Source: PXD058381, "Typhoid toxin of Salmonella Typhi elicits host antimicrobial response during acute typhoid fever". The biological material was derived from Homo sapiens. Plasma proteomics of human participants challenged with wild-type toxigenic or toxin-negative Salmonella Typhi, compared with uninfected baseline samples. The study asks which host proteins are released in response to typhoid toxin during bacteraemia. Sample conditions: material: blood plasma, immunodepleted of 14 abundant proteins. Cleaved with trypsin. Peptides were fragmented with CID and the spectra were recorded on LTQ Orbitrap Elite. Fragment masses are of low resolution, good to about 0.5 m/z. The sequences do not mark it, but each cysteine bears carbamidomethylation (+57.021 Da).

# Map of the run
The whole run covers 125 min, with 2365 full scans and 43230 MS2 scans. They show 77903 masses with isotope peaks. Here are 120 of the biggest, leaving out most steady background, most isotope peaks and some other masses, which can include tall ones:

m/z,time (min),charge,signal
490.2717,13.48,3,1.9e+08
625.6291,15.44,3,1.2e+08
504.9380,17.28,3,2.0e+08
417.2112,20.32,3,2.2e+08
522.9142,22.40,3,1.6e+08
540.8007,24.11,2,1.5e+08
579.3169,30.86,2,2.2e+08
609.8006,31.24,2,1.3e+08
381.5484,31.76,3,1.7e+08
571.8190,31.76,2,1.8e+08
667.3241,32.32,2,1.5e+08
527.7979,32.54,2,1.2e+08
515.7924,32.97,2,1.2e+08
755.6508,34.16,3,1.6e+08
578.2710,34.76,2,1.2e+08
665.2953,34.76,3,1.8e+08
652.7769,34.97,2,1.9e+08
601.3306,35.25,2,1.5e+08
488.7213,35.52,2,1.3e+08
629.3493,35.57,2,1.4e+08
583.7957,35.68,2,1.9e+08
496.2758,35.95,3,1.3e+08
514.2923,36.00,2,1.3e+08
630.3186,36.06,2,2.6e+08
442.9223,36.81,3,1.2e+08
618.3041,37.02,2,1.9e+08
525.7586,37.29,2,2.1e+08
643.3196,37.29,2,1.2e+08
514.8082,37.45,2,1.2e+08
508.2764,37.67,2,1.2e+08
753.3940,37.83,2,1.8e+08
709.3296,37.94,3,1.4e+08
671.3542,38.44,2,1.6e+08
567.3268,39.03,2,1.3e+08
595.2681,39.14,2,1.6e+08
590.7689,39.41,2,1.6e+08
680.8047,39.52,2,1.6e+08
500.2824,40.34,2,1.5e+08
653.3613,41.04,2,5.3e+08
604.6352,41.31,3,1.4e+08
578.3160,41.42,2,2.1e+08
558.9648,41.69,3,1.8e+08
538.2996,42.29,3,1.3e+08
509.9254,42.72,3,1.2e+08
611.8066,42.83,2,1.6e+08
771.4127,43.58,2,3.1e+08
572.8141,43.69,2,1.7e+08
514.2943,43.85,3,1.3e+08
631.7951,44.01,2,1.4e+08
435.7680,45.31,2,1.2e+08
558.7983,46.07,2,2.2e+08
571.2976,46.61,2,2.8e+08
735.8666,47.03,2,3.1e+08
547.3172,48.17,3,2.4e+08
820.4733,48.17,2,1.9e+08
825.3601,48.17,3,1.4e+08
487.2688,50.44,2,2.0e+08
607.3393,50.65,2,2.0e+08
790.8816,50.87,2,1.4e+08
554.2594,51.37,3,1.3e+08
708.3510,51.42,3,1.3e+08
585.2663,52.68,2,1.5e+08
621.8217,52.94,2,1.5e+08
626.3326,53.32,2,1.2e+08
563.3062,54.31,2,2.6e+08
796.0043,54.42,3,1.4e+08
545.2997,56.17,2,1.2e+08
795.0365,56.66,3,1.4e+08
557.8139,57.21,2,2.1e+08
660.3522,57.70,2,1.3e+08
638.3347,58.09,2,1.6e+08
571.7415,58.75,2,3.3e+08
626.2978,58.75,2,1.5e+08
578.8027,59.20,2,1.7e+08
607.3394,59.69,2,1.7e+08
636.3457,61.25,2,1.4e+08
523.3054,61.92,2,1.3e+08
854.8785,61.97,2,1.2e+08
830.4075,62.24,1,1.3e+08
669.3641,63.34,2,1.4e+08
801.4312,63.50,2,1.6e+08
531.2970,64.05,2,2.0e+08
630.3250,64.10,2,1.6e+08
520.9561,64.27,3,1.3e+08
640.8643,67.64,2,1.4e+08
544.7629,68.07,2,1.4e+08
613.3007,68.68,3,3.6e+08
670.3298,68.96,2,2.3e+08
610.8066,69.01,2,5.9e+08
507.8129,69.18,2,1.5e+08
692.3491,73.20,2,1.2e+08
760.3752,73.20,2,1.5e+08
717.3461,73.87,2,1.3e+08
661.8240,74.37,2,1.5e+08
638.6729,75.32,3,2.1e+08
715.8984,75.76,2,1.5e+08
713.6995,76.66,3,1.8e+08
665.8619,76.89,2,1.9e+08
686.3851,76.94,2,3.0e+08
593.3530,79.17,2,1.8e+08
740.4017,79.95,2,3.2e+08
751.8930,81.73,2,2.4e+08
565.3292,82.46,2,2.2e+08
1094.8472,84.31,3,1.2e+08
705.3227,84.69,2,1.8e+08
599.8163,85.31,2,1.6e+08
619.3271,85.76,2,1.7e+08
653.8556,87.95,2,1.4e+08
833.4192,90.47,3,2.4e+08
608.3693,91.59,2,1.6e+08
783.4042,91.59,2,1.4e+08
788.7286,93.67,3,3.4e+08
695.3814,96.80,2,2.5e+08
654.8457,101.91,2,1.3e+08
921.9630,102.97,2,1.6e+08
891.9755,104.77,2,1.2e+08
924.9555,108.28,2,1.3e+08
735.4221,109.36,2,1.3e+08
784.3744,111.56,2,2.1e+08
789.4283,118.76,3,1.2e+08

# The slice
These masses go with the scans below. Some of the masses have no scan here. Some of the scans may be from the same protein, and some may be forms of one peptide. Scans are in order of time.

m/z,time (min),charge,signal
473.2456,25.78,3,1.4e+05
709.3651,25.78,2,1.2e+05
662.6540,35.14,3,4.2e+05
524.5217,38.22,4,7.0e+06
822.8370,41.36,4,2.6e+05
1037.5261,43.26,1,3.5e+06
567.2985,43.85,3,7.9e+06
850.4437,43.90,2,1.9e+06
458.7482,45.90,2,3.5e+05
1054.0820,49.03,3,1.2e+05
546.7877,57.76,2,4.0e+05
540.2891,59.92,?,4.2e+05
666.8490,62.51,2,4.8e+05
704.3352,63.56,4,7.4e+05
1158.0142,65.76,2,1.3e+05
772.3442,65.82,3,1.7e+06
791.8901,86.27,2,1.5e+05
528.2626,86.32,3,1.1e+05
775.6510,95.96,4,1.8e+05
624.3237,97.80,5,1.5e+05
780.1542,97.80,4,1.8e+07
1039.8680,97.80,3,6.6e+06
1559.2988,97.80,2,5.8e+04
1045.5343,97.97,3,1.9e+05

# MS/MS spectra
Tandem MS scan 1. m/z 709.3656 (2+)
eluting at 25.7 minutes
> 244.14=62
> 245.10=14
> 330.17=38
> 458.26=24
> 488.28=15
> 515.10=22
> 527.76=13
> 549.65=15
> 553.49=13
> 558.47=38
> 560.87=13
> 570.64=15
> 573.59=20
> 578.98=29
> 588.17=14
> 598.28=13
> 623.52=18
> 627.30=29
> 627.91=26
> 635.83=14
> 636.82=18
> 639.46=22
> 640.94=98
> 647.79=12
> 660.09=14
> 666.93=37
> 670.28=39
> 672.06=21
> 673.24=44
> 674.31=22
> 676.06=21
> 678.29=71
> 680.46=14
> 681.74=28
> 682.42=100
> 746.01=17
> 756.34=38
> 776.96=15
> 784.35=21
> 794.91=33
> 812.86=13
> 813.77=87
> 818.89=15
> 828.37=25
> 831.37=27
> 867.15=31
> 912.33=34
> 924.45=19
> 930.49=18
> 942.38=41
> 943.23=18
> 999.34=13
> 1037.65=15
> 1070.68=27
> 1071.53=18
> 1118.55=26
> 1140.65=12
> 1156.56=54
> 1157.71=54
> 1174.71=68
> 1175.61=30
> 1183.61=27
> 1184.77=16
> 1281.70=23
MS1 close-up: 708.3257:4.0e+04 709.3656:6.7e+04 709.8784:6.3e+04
Identified fragments:
y2 +PQ	244.14
y4 +PF	488.28
y8	942.38
y9 +K	1070.68
y10 +L	1183.61
y11^2+ +P	640.94
b5	573.59
b8 +DNQ	930.49
b10 +PF	1174.71
y5-18	598.28
y7-17	828.37
y8-18	924.45
b3-18	330.17
b4-18	458.26
b6-18	670.28
b7-18	784.35
b10-18	1156.56
y8 isotope	943.23
y9 isotope	1071.53
b10 isotope	1175.61
y10 isotope	1184.77
Rank 1: HPLKPDNQPFPQ (firm, 99%)

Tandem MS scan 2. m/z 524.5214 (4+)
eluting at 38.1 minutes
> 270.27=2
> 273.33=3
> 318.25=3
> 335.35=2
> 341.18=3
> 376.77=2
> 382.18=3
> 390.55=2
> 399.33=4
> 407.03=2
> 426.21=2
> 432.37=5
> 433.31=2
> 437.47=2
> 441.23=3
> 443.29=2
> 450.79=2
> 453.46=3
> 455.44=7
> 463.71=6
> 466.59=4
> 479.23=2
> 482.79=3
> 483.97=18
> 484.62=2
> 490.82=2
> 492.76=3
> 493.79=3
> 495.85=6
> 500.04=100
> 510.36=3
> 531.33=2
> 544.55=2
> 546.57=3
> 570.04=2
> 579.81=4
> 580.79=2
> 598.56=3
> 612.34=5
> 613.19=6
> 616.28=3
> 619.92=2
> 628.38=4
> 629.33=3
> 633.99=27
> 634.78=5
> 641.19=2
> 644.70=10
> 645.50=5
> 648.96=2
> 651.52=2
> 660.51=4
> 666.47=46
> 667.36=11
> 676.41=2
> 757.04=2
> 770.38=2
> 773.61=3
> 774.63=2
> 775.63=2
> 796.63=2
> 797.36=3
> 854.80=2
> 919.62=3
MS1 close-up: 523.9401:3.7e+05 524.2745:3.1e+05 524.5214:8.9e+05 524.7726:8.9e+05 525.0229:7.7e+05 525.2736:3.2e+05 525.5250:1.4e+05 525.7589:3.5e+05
Identified fragments: -
Rank 1: unknown

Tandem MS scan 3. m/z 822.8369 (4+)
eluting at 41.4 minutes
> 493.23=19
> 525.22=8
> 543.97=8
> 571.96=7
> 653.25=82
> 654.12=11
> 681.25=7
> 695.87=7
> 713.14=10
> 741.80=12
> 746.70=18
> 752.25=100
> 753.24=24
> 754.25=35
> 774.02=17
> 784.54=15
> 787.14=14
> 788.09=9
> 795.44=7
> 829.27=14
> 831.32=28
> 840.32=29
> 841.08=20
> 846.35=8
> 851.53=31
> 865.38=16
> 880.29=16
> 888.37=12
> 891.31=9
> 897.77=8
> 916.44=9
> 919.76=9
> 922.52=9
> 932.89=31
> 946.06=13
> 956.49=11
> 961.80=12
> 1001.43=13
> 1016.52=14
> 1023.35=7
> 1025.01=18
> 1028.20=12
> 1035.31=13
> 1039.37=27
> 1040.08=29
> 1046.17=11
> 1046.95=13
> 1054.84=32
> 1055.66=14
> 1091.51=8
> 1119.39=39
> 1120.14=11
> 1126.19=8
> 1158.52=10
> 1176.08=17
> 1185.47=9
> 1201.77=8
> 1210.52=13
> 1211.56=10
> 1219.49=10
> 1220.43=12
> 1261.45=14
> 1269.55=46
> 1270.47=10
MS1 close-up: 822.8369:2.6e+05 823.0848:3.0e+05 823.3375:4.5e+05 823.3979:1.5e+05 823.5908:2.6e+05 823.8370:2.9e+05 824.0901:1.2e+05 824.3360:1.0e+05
Identified fragments:
y4	493.23
y5 +C	653.25
y6 +V	752.25
y7 +V	851.53
b7	831.32
b8 +G	888.37
b17^2+	1054.84
b18^2+ +Q	1119.39
b19^2+ +N	1176.08
b20^2+ +S	1219.49
b11-17	1261.45
b23^3+ or y15-18^2+	932.89
y5 isotope	654.12
y6 isotope	753.24
Rank 1: KLCSLDNGDCDQFCHEEQNSVVCSCAR (good, 90%)

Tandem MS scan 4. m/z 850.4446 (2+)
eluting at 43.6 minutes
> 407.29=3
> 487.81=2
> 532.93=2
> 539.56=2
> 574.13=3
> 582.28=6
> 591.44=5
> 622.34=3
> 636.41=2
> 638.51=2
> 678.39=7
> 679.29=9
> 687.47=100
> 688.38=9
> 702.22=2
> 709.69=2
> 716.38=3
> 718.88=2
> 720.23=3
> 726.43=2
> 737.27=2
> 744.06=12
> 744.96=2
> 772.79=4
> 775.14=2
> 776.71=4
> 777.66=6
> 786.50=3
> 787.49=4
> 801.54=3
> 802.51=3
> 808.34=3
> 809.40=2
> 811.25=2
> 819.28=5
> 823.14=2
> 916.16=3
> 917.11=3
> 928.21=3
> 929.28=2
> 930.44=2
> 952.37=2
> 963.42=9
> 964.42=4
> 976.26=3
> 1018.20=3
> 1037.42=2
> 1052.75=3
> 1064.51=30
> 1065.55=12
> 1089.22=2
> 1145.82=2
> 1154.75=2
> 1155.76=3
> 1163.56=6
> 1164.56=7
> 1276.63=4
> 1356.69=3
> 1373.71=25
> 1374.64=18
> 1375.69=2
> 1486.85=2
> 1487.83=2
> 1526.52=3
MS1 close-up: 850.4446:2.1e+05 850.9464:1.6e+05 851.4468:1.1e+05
Identified fragments:
y4	591.44
y5 +E	720.23
y7 +NE	963.42
y8 +T	1064.51
y8^2+	532.93
y9 +V	1163.56
y9^2+	582.28
y10 +L	1276.63
y11 +P	1373.71
y11^2+	687.47
y12 +I	1486.85
y12^2+	744.06
b6	636.41
y11-17	1356.69
b4-17	407.29
y7 isotope	964.42
y8 isotope	1065.55
y11 isotope	1374.64
y12 isotope	1487.83
Rank 1: VNIPLVTNEECQKR (firm, 99%)

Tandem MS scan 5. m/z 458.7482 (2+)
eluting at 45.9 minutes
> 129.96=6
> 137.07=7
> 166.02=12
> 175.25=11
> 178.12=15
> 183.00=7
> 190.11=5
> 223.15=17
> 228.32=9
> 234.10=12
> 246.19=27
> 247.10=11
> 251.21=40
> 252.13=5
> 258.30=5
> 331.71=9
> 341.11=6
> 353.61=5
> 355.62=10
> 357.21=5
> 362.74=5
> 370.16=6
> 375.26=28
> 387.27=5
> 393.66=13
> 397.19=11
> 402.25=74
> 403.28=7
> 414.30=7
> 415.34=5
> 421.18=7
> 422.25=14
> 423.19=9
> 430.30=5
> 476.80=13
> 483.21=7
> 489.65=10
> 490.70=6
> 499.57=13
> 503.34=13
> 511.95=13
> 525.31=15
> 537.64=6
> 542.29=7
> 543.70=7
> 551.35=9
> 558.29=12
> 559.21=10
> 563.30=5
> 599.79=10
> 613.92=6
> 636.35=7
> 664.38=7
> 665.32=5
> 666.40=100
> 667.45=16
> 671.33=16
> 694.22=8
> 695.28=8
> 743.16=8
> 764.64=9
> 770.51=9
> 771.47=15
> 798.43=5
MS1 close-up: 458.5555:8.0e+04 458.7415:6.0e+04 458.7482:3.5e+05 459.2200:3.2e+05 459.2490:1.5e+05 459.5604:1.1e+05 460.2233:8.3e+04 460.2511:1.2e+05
Identified fragments:
y2 +VK	246.19
y3 +E	375.26
y4 +Q	503.34
y5 +Y	666.40
y6^2+ +H	402.25
b2 +LH	251.21
b3 +Y	414.30
b4 +Q	542.29
b5 +E	671.33
b6 +V	770.51
y3-18	357.21
b4-17	525.31
a2	223.15
y5 isotope	667.45
Rank 1: LHYQEVK (firm, 99%)

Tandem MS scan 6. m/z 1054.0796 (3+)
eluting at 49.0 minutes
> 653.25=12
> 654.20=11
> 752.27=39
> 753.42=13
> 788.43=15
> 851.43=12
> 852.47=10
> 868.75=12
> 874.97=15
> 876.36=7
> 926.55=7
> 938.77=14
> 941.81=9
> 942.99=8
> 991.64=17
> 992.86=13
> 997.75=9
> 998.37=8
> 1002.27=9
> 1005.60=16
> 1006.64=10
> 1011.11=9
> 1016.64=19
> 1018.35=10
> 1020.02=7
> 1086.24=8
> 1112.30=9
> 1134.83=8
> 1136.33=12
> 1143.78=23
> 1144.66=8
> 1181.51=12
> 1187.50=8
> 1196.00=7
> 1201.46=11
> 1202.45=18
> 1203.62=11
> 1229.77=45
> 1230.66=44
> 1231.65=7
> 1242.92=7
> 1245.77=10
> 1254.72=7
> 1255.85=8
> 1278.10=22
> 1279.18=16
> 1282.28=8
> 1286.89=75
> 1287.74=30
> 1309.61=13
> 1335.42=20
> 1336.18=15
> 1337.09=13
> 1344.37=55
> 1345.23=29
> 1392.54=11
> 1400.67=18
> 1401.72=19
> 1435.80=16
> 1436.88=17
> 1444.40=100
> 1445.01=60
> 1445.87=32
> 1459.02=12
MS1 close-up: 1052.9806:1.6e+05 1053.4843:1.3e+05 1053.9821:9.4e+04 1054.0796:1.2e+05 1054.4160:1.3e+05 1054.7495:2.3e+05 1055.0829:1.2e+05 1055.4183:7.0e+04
Identified fragments:
y6	752.27
y13^2+	788.43
y15^2+ +FC	941.81
y16^2+ +Q	1005.60
y20^2+	1229.77
y21^2+ +N	1286.89
y22^2+ +D	1344.37
y23^2+ +L	1400.67
y24^2+ +S	1444.40
b8	874.97
b11 +CDQ	1278.10
b15^2+	926.55
b21^2+	1254.72
y6 isotope	753.42
b11 isotope	1279.18
Rank 1: LCSLDNGDCDQFCHEEQNSVVCSCAR (firm, 99%)

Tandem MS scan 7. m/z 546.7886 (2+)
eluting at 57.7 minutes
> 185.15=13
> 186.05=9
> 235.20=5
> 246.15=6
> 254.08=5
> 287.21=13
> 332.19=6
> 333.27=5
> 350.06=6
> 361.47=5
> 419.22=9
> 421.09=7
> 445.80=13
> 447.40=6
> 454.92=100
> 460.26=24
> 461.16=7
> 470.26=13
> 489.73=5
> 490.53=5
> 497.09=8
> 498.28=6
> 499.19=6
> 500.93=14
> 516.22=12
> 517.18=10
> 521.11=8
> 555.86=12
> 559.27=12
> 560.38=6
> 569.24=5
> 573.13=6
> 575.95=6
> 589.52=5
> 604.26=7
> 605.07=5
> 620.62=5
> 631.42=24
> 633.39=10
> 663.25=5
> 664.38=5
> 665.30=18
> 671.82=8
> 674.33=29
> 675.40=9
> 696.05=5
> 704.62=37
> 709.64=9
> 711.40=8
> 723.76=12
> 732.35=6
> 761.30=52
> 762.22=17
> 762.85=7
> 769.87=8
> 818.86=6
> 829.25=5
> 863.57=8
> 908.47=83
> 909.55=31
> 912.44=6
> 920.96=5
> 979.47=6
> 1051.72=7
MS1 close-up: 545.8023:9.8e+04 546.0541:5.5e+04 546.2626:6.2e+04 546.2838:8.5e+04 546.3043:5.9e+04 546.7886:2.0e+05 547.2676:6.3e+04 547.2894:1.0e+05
Identified fragments:
y2 +AR	246.15
y4 +DV	460.26
y5 +V	559.27
y6 +D	674.33
y7 +S	761.30
y8 +F	908.47
y8^2+	454.92
y9 +A	979.47
b2 +LA	185.15
b3 +F	332.19
b4 +S	419.22
b6 +DV	633.39
y8-18^2+	445.80
b5-18	516.22
y4 isotope	461.16
y5 isotope	560.38
y6 isotope	675.40
y7 isotope	762.22
y8 isotope	909.55
Rank 1: LAFSDVDVAR (firm, 99%)

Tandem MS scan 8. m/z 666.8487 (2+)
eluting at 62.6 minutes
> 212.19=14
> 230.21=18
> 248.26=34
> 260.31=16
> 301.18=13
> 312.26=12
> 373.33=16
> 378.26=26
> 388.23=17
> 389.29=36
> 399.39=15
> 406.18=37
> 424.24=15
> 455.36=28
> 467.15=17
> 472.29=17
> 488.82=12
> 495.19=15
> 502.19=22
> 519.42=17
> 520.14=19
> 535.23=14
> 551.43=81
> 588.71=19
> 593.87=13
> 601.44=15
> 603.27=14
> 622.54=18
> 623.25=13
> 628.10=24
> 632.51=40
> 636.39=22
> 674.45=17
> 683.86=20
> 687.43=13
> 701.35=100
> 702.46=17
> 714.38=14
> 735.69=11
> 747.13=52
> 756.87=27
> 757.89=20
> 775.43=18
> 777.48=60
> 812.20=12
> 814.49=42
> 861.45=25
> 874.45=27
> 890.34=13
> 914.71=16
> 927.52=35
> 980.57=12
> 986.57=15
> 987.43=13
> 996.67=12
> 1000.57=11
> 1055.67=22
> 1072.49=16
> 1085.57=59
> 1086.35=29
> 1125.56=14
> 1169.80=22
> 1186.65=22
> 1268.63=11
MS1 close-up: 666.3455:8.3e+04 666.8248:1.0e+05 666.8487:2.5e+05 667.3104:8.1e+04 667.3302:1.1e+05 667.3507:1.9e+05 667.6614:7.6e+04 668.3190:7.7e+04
Identified fragments:
y2 +TK	248.26
y4 +SA	406.18
y5 +I	519.42
y5^2+	260.31
y6 +L	632.51
y7 +D	747.13
y8 +N	861.45
b3 +[Formyl]-TWR	472.29
b5 +ND	701.35
b6 +L	814.49
b7 +I	927.52
b9 +SA	1085.57
b10 +T	1186.65
y2-18	230.21
y3-18	301.18
y4-18	388.23
y4-17	389.29
y9-17	1000.57
b8-18	996.67
b5 isotope	702.46
Rank 1: [Formyl]-TWRNDLISATK (good, 90%)

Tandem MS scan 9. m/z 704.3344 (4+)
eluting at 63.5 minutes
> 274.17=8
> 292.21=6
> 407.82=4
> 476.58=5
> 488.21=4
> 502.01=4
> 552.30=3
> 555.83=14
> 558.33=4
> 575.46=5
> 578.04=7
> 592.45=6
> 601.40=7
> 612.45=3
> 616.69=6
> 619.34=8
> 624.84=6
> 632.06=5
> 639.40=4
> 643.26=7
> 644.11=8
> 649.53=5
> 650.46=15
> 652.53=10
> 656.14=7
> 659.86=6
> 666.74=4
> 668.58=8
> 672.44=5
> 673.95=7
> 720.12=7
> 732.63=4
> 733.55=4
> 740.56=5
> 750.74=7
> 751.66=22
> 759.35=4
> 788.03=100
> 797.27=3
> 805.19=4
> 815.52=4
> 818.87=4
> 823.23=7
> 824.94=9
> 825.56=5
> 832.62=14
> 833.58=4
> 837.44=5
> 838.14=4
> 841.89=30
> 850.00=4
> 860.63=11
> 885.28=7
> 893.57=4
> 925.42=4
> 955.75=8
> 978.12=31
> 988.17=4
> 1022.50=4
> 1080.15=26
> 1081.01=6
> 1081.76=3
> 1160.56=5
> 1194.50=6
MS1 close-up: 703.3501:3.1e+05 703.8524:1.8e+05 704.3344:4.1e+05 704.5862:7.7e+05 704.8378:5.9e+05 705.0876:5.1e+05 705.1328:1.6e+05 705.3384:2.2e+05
Identified fragments: -
Rank 1: none found

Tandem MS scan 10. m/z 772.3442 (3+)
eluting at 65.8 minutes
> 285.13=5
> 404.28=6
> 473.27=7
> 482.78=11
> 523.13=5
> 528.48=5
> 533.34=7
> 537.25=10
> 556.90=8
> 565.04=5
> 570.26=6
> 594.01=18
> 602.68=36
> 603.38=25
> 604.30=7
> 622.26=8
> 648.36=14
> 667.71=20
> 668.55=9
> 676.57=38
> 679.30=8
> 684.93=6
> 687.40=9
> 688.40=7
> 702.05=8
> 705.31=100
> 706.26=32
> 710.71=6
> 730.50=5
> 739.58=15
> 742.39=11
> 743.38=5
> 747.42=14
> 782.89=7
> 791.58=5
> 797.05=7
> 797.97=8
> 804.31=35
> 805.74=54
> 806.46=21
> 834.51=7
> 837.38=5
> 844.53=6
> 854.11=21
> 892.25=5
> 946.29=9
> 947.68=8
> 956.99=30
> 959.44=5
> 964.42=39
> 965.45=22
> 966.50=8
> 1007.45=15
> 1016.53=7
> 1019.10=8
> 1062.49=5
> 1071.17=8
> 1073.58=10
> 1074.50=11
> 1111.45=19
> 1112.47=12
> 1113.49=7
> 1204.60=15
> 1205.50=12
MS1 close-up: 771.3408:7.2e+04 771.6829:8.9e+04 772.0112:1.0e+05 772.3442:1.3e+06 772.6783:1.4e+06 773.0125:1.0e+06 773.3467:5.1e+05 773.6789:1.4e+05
Identified fragments:
y3 +TQR	404.28
y4 +E	533.34
y5 +D	648.36
y6 +G	705.31
y7 +V	804.31
y8 +C	964.42
y8^2+	482.78
y9 +F	1111.45
y10^2+ +M	622.26
b8	959.44
b9 +N	1073.58
b9^2+	537.25
b10 +M	1204.60
b10^2+	602.68
b11^2+ +F	676.57
b13^2+ +CV	805.74
b14^2+ +G	834.51
b18^2+	1071.17
y6-18	687.40
b10-18^2+	594.01
b12-18^2+	747.42
y6 isotope	706.26
y8 isotope	965.45
y9 isotope	1112.47
b10 isotope	1205.50
Rank 1: QRPEVFSDNMFCVGDETQR (firm, 99%)

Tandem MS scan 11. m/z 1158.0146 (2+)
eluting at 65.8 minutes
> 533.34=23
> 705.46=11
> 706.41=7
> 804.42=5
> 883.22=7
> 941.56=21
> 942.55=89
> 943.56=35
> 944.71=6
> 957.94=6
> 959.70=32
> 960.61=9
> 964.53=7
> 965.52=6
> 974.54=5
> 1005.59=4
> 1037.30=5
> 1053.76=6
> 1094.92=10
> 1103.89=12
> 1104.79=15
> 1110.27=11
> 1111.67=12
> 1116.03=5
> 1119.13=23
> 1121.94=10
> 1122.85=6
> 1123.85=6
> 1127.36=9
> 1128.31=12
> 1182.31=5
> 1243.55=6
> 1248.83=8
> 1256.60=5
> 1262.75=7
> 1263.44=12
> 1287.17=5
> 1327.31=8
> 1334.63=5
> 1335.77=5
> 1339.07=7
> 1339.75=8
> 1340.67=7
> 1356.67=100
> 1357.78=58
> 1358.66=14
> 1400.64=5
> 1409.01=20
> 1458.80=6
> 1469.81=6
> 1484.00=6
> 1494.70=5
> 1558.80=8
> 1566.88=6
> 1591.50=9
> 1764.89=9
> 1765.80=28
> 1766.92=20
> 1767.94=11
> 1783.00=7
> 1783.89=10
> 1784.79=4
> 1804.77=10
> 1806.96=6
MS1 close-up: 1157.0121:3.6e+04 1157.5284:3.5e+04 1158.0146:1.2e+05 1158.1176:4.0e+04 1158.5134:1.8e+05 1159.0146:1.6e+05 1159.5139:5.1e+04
The same neutral mass as scan 10, in a different charge state and at about the same time. The peaks in common include scan 10's b8, y4, y6, y7, y8 and y9.
Identified fragments:
y4	533.34
y6 +GD	705.46
y7 +V	804.42
y8 +C	964.53
y9 +F	1111.67
y11 +NM	1356.67
y13 +SD	1558.80
y15 +VF	1804.77
b8	959.70
b15	1783.00
y11-17	1339.75
b8-18	941.56
b8-17	942.55
b11-17	1334.63
b12-17	1494.70
b15-18	1764.89
b15-17	1765.80
b8-17 isotope	943.56
b8 isotope	960.61
y8 isotope	965.52
y11-17 isotope	1340.67
y11 isotope	1357.78
b15-17 isotope	1766.92
Rank 1: QRPEVFSDNMFCVGDETQR (good, 90%)

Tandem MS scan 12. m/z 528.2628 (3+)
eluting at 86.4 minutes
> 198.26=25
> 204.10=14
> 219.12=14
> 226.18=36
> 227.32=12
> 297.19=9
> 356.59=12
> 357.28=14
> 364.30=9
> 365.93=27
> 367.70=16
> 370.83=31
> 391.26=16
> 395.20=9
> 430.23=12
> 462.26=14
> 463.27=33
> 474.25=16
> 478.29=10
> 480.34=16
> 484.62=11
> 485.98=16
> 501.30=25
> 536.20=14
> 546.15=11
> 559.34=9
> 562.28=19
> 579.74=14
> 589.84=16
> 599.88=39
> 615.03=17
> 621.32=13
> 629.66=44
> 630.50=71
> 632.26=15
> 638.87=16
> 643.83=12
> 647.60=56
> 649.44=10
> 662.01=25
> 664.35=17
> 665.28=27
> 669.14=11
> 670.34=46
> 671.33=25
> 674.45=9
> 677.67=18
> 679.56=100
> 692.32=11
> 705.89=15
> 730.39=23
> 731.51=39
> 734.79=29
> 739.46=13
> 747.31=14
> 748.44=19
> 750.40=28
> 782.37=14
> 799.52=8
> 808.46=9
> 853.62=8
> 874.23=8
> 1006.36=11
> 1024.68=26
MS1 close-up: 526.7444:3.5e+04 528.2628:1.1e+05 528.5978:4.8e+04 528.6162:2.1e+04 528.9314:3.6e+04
Identified fragments:
y3 +FPK	391.26
y6 +THT	730.39
y6^2+	365.93
y8 +FF	1024.68
y11^2+ +VSM[Oxidation]	679.56
b2 +PQ	226.18
b5 +VSM[Oxidation]	559.34
b7 +FF	853.62
b11^2+	670.34
a2	198.26
a3	297.19
y5 or y10^2+	629.66
Rank 1: PQVSM[Oxidation]FFTHTFPK (firm, 99%)

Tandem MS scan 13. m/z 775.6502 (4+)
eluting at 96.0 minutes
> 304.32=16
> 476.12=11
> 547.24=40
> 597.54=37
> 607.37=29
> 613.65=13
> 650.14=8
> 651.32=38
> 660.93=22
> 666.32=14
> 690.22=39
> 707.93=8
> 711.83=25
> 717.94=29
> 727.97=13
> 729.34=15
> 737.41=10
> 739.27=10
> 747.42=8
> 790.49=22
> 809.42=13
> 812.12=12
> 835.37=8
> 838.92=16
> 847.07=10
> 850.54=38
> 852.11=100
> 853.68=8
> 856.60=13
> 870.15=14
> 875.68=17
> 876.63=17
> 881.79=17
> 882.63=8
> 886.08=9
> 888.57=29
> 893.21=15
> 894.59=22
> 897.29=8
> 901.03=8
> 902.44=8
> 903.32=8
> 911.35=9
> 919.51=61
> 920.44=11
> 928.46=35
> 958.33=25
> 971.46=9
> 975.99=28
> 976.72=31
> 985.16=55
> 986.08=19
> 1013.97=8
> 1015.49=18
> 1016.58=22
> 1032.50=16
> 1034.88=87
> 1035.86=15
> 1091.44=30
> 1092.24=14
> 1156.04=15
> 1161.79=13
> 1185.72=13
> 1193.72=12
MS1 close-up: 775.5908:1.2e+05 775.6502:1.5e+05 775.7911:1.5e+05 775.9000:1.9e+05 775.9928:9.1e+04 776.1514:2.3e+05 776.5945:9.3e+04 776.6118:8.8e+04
Identified fragments:
y2 +ER	304.32
y4 +GD	476.12
y5 +A	547.24
y7 +NE	790.49
y8 +E	919.51
y9 +I	1032.50
y24^3+	893.21
b17^2+	928.46
b18^2+ +L	985.16
b19^2+ +V	1034.88
b19^3+	690.22
b20^2+ +I	1091.44
b21^2+ +E	1156.04
b23^3+ +NE	852.11
y8-17	902.44
y9-17	1015.49
y13-18^2+	707.93
b7-18	737.41
y8 isotope	920.44
Rank 1: S[Dehydrated]ILQMSLDHHIVTPLTSLVIENEAGDER (speculative, 10%); else SILQMS[Dehydrated]LDHHIVTPLTSLVIENEAGDER (speculative, 10%); else SILQMSLD[Dehydrated]HHIVTPLTSLVIENEAGDER (speculative, 10%); else SILQMSLDHHIVT[Dehydrated]PLTSLVIENEAGDER (speculative, 5%)
The site of the modification is ambiguous.

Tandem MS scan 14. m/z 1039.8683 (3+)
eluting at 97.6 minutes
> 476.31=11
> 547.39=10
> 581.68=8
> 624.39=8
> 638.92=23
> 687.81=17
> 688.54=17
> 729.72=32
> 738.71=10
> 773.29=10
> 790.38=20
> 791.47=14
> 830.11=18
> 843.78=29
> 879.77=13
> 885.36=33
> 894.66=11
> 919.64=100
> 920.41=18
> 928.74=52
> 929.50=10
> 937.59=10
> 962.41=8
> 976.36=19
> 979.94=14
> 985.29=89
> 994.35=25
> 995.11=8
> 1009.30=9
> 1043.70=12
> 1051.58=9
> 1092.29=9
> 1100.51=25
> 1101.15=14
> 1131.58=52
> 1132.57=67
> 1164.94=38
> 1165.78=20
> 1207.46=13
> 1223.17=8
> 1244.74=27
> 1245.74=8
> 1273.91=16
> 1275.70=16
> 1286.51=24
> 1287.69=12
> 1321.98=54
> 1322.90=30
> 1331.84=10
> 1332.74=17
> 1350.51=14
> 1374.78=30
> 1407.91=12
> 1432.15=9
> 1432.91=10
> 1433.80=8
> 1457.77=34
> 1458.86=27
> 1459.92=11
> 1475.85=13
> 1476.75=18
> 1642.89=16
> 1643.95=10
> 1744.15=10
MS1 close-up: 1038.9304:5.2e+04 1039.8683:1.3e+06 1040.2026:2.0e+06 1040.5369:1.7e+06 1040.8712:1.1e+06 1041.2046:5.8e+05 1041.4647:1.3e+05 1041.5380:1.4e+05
Identified fragments:
y4	476.31
y5 +A	547.39
y7 +NE	790.38
y8 +E	919.64
y10 +VI	1131.58
y11 +L	1244.74
y15	1642.89
b11	1275.70
b12 +V	1374.78
b13 +T	1475.85
b15^2+ +PL	843.78
b17^2+ +TS	937.59
b18^2+ +L	994.35
b19^2+ +V	1043.70
b20^2+ +I	1100.51
b21^2+ +E	1164.94
b23^2+ +NE	1286.51
b24^2+ +A	1321.98
b25^2+ +G	1350.51
b26^2+ +D	1407.91
b13-18	1457.77
b17-18^2+	928.74
b18-18^2+	985.29
y7 isotope	791.47
y11 isotope	1245.74
b13-18 isotope	1458.86
y15 isotope	1643.95
Rank 1: SILQMSLDHHIVTPLTSLVIENEAGDER (firm, 99%)

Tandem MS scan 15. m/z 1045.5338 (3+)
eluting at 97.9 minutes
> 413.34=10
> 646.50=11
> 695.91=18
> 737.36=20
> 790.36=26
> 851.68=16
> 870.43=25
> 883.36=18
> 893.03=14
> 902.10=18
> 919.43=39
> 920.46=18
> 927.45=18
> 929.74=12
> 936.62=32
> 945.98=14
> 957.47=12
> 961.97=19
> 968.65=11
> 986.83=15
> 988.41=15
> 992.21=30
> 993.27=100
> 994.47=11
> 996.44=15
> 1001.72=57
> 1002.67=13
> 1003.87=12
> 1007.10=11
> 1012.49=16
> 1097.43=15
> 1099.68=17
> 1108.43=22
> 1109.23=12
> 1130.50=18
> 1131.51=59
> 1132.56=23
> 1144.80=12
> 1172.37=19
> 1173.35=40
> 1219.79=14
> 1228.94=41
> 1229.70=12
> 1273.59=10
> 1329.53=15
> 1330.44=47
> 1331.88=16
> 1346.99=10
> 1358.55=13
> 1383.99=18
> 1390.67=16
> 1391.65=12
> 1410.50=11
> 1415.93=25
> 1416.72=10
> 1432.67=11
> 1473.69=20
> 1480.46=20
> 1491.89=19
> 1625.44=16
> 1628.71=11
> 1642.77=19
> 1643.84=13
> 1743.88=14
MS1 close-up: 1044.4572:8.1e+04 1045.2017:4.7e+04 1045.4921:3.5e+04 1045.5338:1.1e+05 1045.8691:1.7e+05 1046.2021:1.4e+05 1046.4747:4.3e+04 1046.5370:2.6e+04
Identified fragments:
y7	790.36
y8 +E	919.43
y10 +VI	1131.51
y13 +TSL	1432.67
y15 +PL	1642.77
y16 +T	1743.88
y21^2+	1173.35
y24^2+ +M[Oxidation]SL	1346.99
b11^2+	646.50
b12 +V	1390.67
b12^2+	695.91
b13 +T	1491.89
b15^2+ +PL	851.68
b16^2+ +T	902.10
b17^2+ +S	945.98
b18^2+ +L	1001.72
b20^2+ +VI	1108.43
b25^2+	1358.55
b26^2+ +D	1415.93
b27^2+ +E	1480.46
b13-18	1473.69
b16-18^2+	893.03
b17-18^2+	936.62
b18-18^2+	993.27
b11-18 or y23^2+	1273.59
y8 isotope	920.46
y10 isotope	1132.56
b12 isotope	1391.65
y15 isotope	1643.84
Rank 1: SILQM[Oxidation]SLDHHIVTPLTSLVIENEAGDER selected as M+1 (good, 90%)

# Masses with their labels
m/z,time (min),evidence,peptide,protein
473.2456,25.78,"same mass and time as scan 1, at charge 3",HPLKPDNQPFPQ,HRG
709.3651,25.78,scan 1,HPLKPDNQPFPQ,HRG
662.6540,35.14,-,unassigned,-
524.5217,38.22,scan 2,unassigned,-
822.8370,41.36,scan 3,KLCSLDNGDCDQFCHEEQNSVVCSCAR,F10
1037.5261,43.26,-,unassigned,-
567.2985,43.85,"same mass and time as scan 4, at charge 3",VNIPLVTNEECQKR,KLKB1
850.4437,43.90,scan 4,VNIPLVTNEECQKR,KLKB1
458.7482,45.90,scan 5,LHYQEVK,ITIH2
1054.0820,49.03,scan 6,LCSLDNGDCDQFCHEEQNSVVCSCAR,F10
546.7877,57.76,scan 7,LAFSDVDVAR,KLKB1
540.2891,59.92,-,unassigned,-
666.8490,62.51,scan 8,[Formyl]-TWRNDLISATK,ITIH2
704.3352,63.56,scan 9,unassigned,-
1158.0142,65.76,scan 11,QRPEVFSDNMFCVGDETQR,C1RL
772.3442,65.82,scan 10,QRPEVFSDNMFCVGDETQR,C1RL
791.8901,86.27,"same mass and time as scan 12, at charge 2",PQVSM[Oxidation]FFTHTFPK,HRG
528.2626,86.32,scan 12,PQVSM[Oxidation]FFTHTFPK,HRG
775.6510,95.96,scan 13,S[Dehydrated]ILQMSLDHHIVTPLTSLVIENEAGDER (only a guess),"ITIH2, if the peptide is right"
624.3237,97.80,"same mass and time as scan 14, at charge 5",SILQMSLDHHIVTPLTSLVIENEAGDER,ITIH2
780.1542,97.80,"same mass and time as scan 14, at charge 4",SILQMSLDHHIVTPLTSLVIENEAGDER,ITIH2
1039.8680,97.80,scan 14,SILQMSLDHHIVTPLTSLVIENEAGDER,ITIH2
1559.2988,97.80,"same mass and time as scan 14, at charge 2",SILQMSLDHHIVTPLTSLVIENEAGDER,ITIH2
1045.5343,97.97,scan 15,SILQM[Oxidation]SLDHHIVTPLTSLVIENEAGDER selected as M+1,ITIH2

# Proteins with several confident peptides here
- Scans 1 and 12: 2 peptides of Histidine-rich glycoprotein (HRG, P04196). These scans cover residues 487-498 and 513-525 of its 525 residues.
- Scans 3 and 6: 2 peptides of Coagulation factor X (F10, P00742). These scans cover residues 127-153 of its 488 residues.
- Scans 4 and 7: 2 peptides of Plasma kallikrein (KLKB1, P03952). These scans cover residues 209-218 and 538-551 of its 638 residues.
- Scans 5, 8, 14 and 15: 3 peptides of Inter-alpha-trypsin inhibitor heavy chain H2 (ITIH2, P19823). These scans cover residues 181-187, 357-367 and 611-638 of its 946 residues. Scan 13 may belong here too.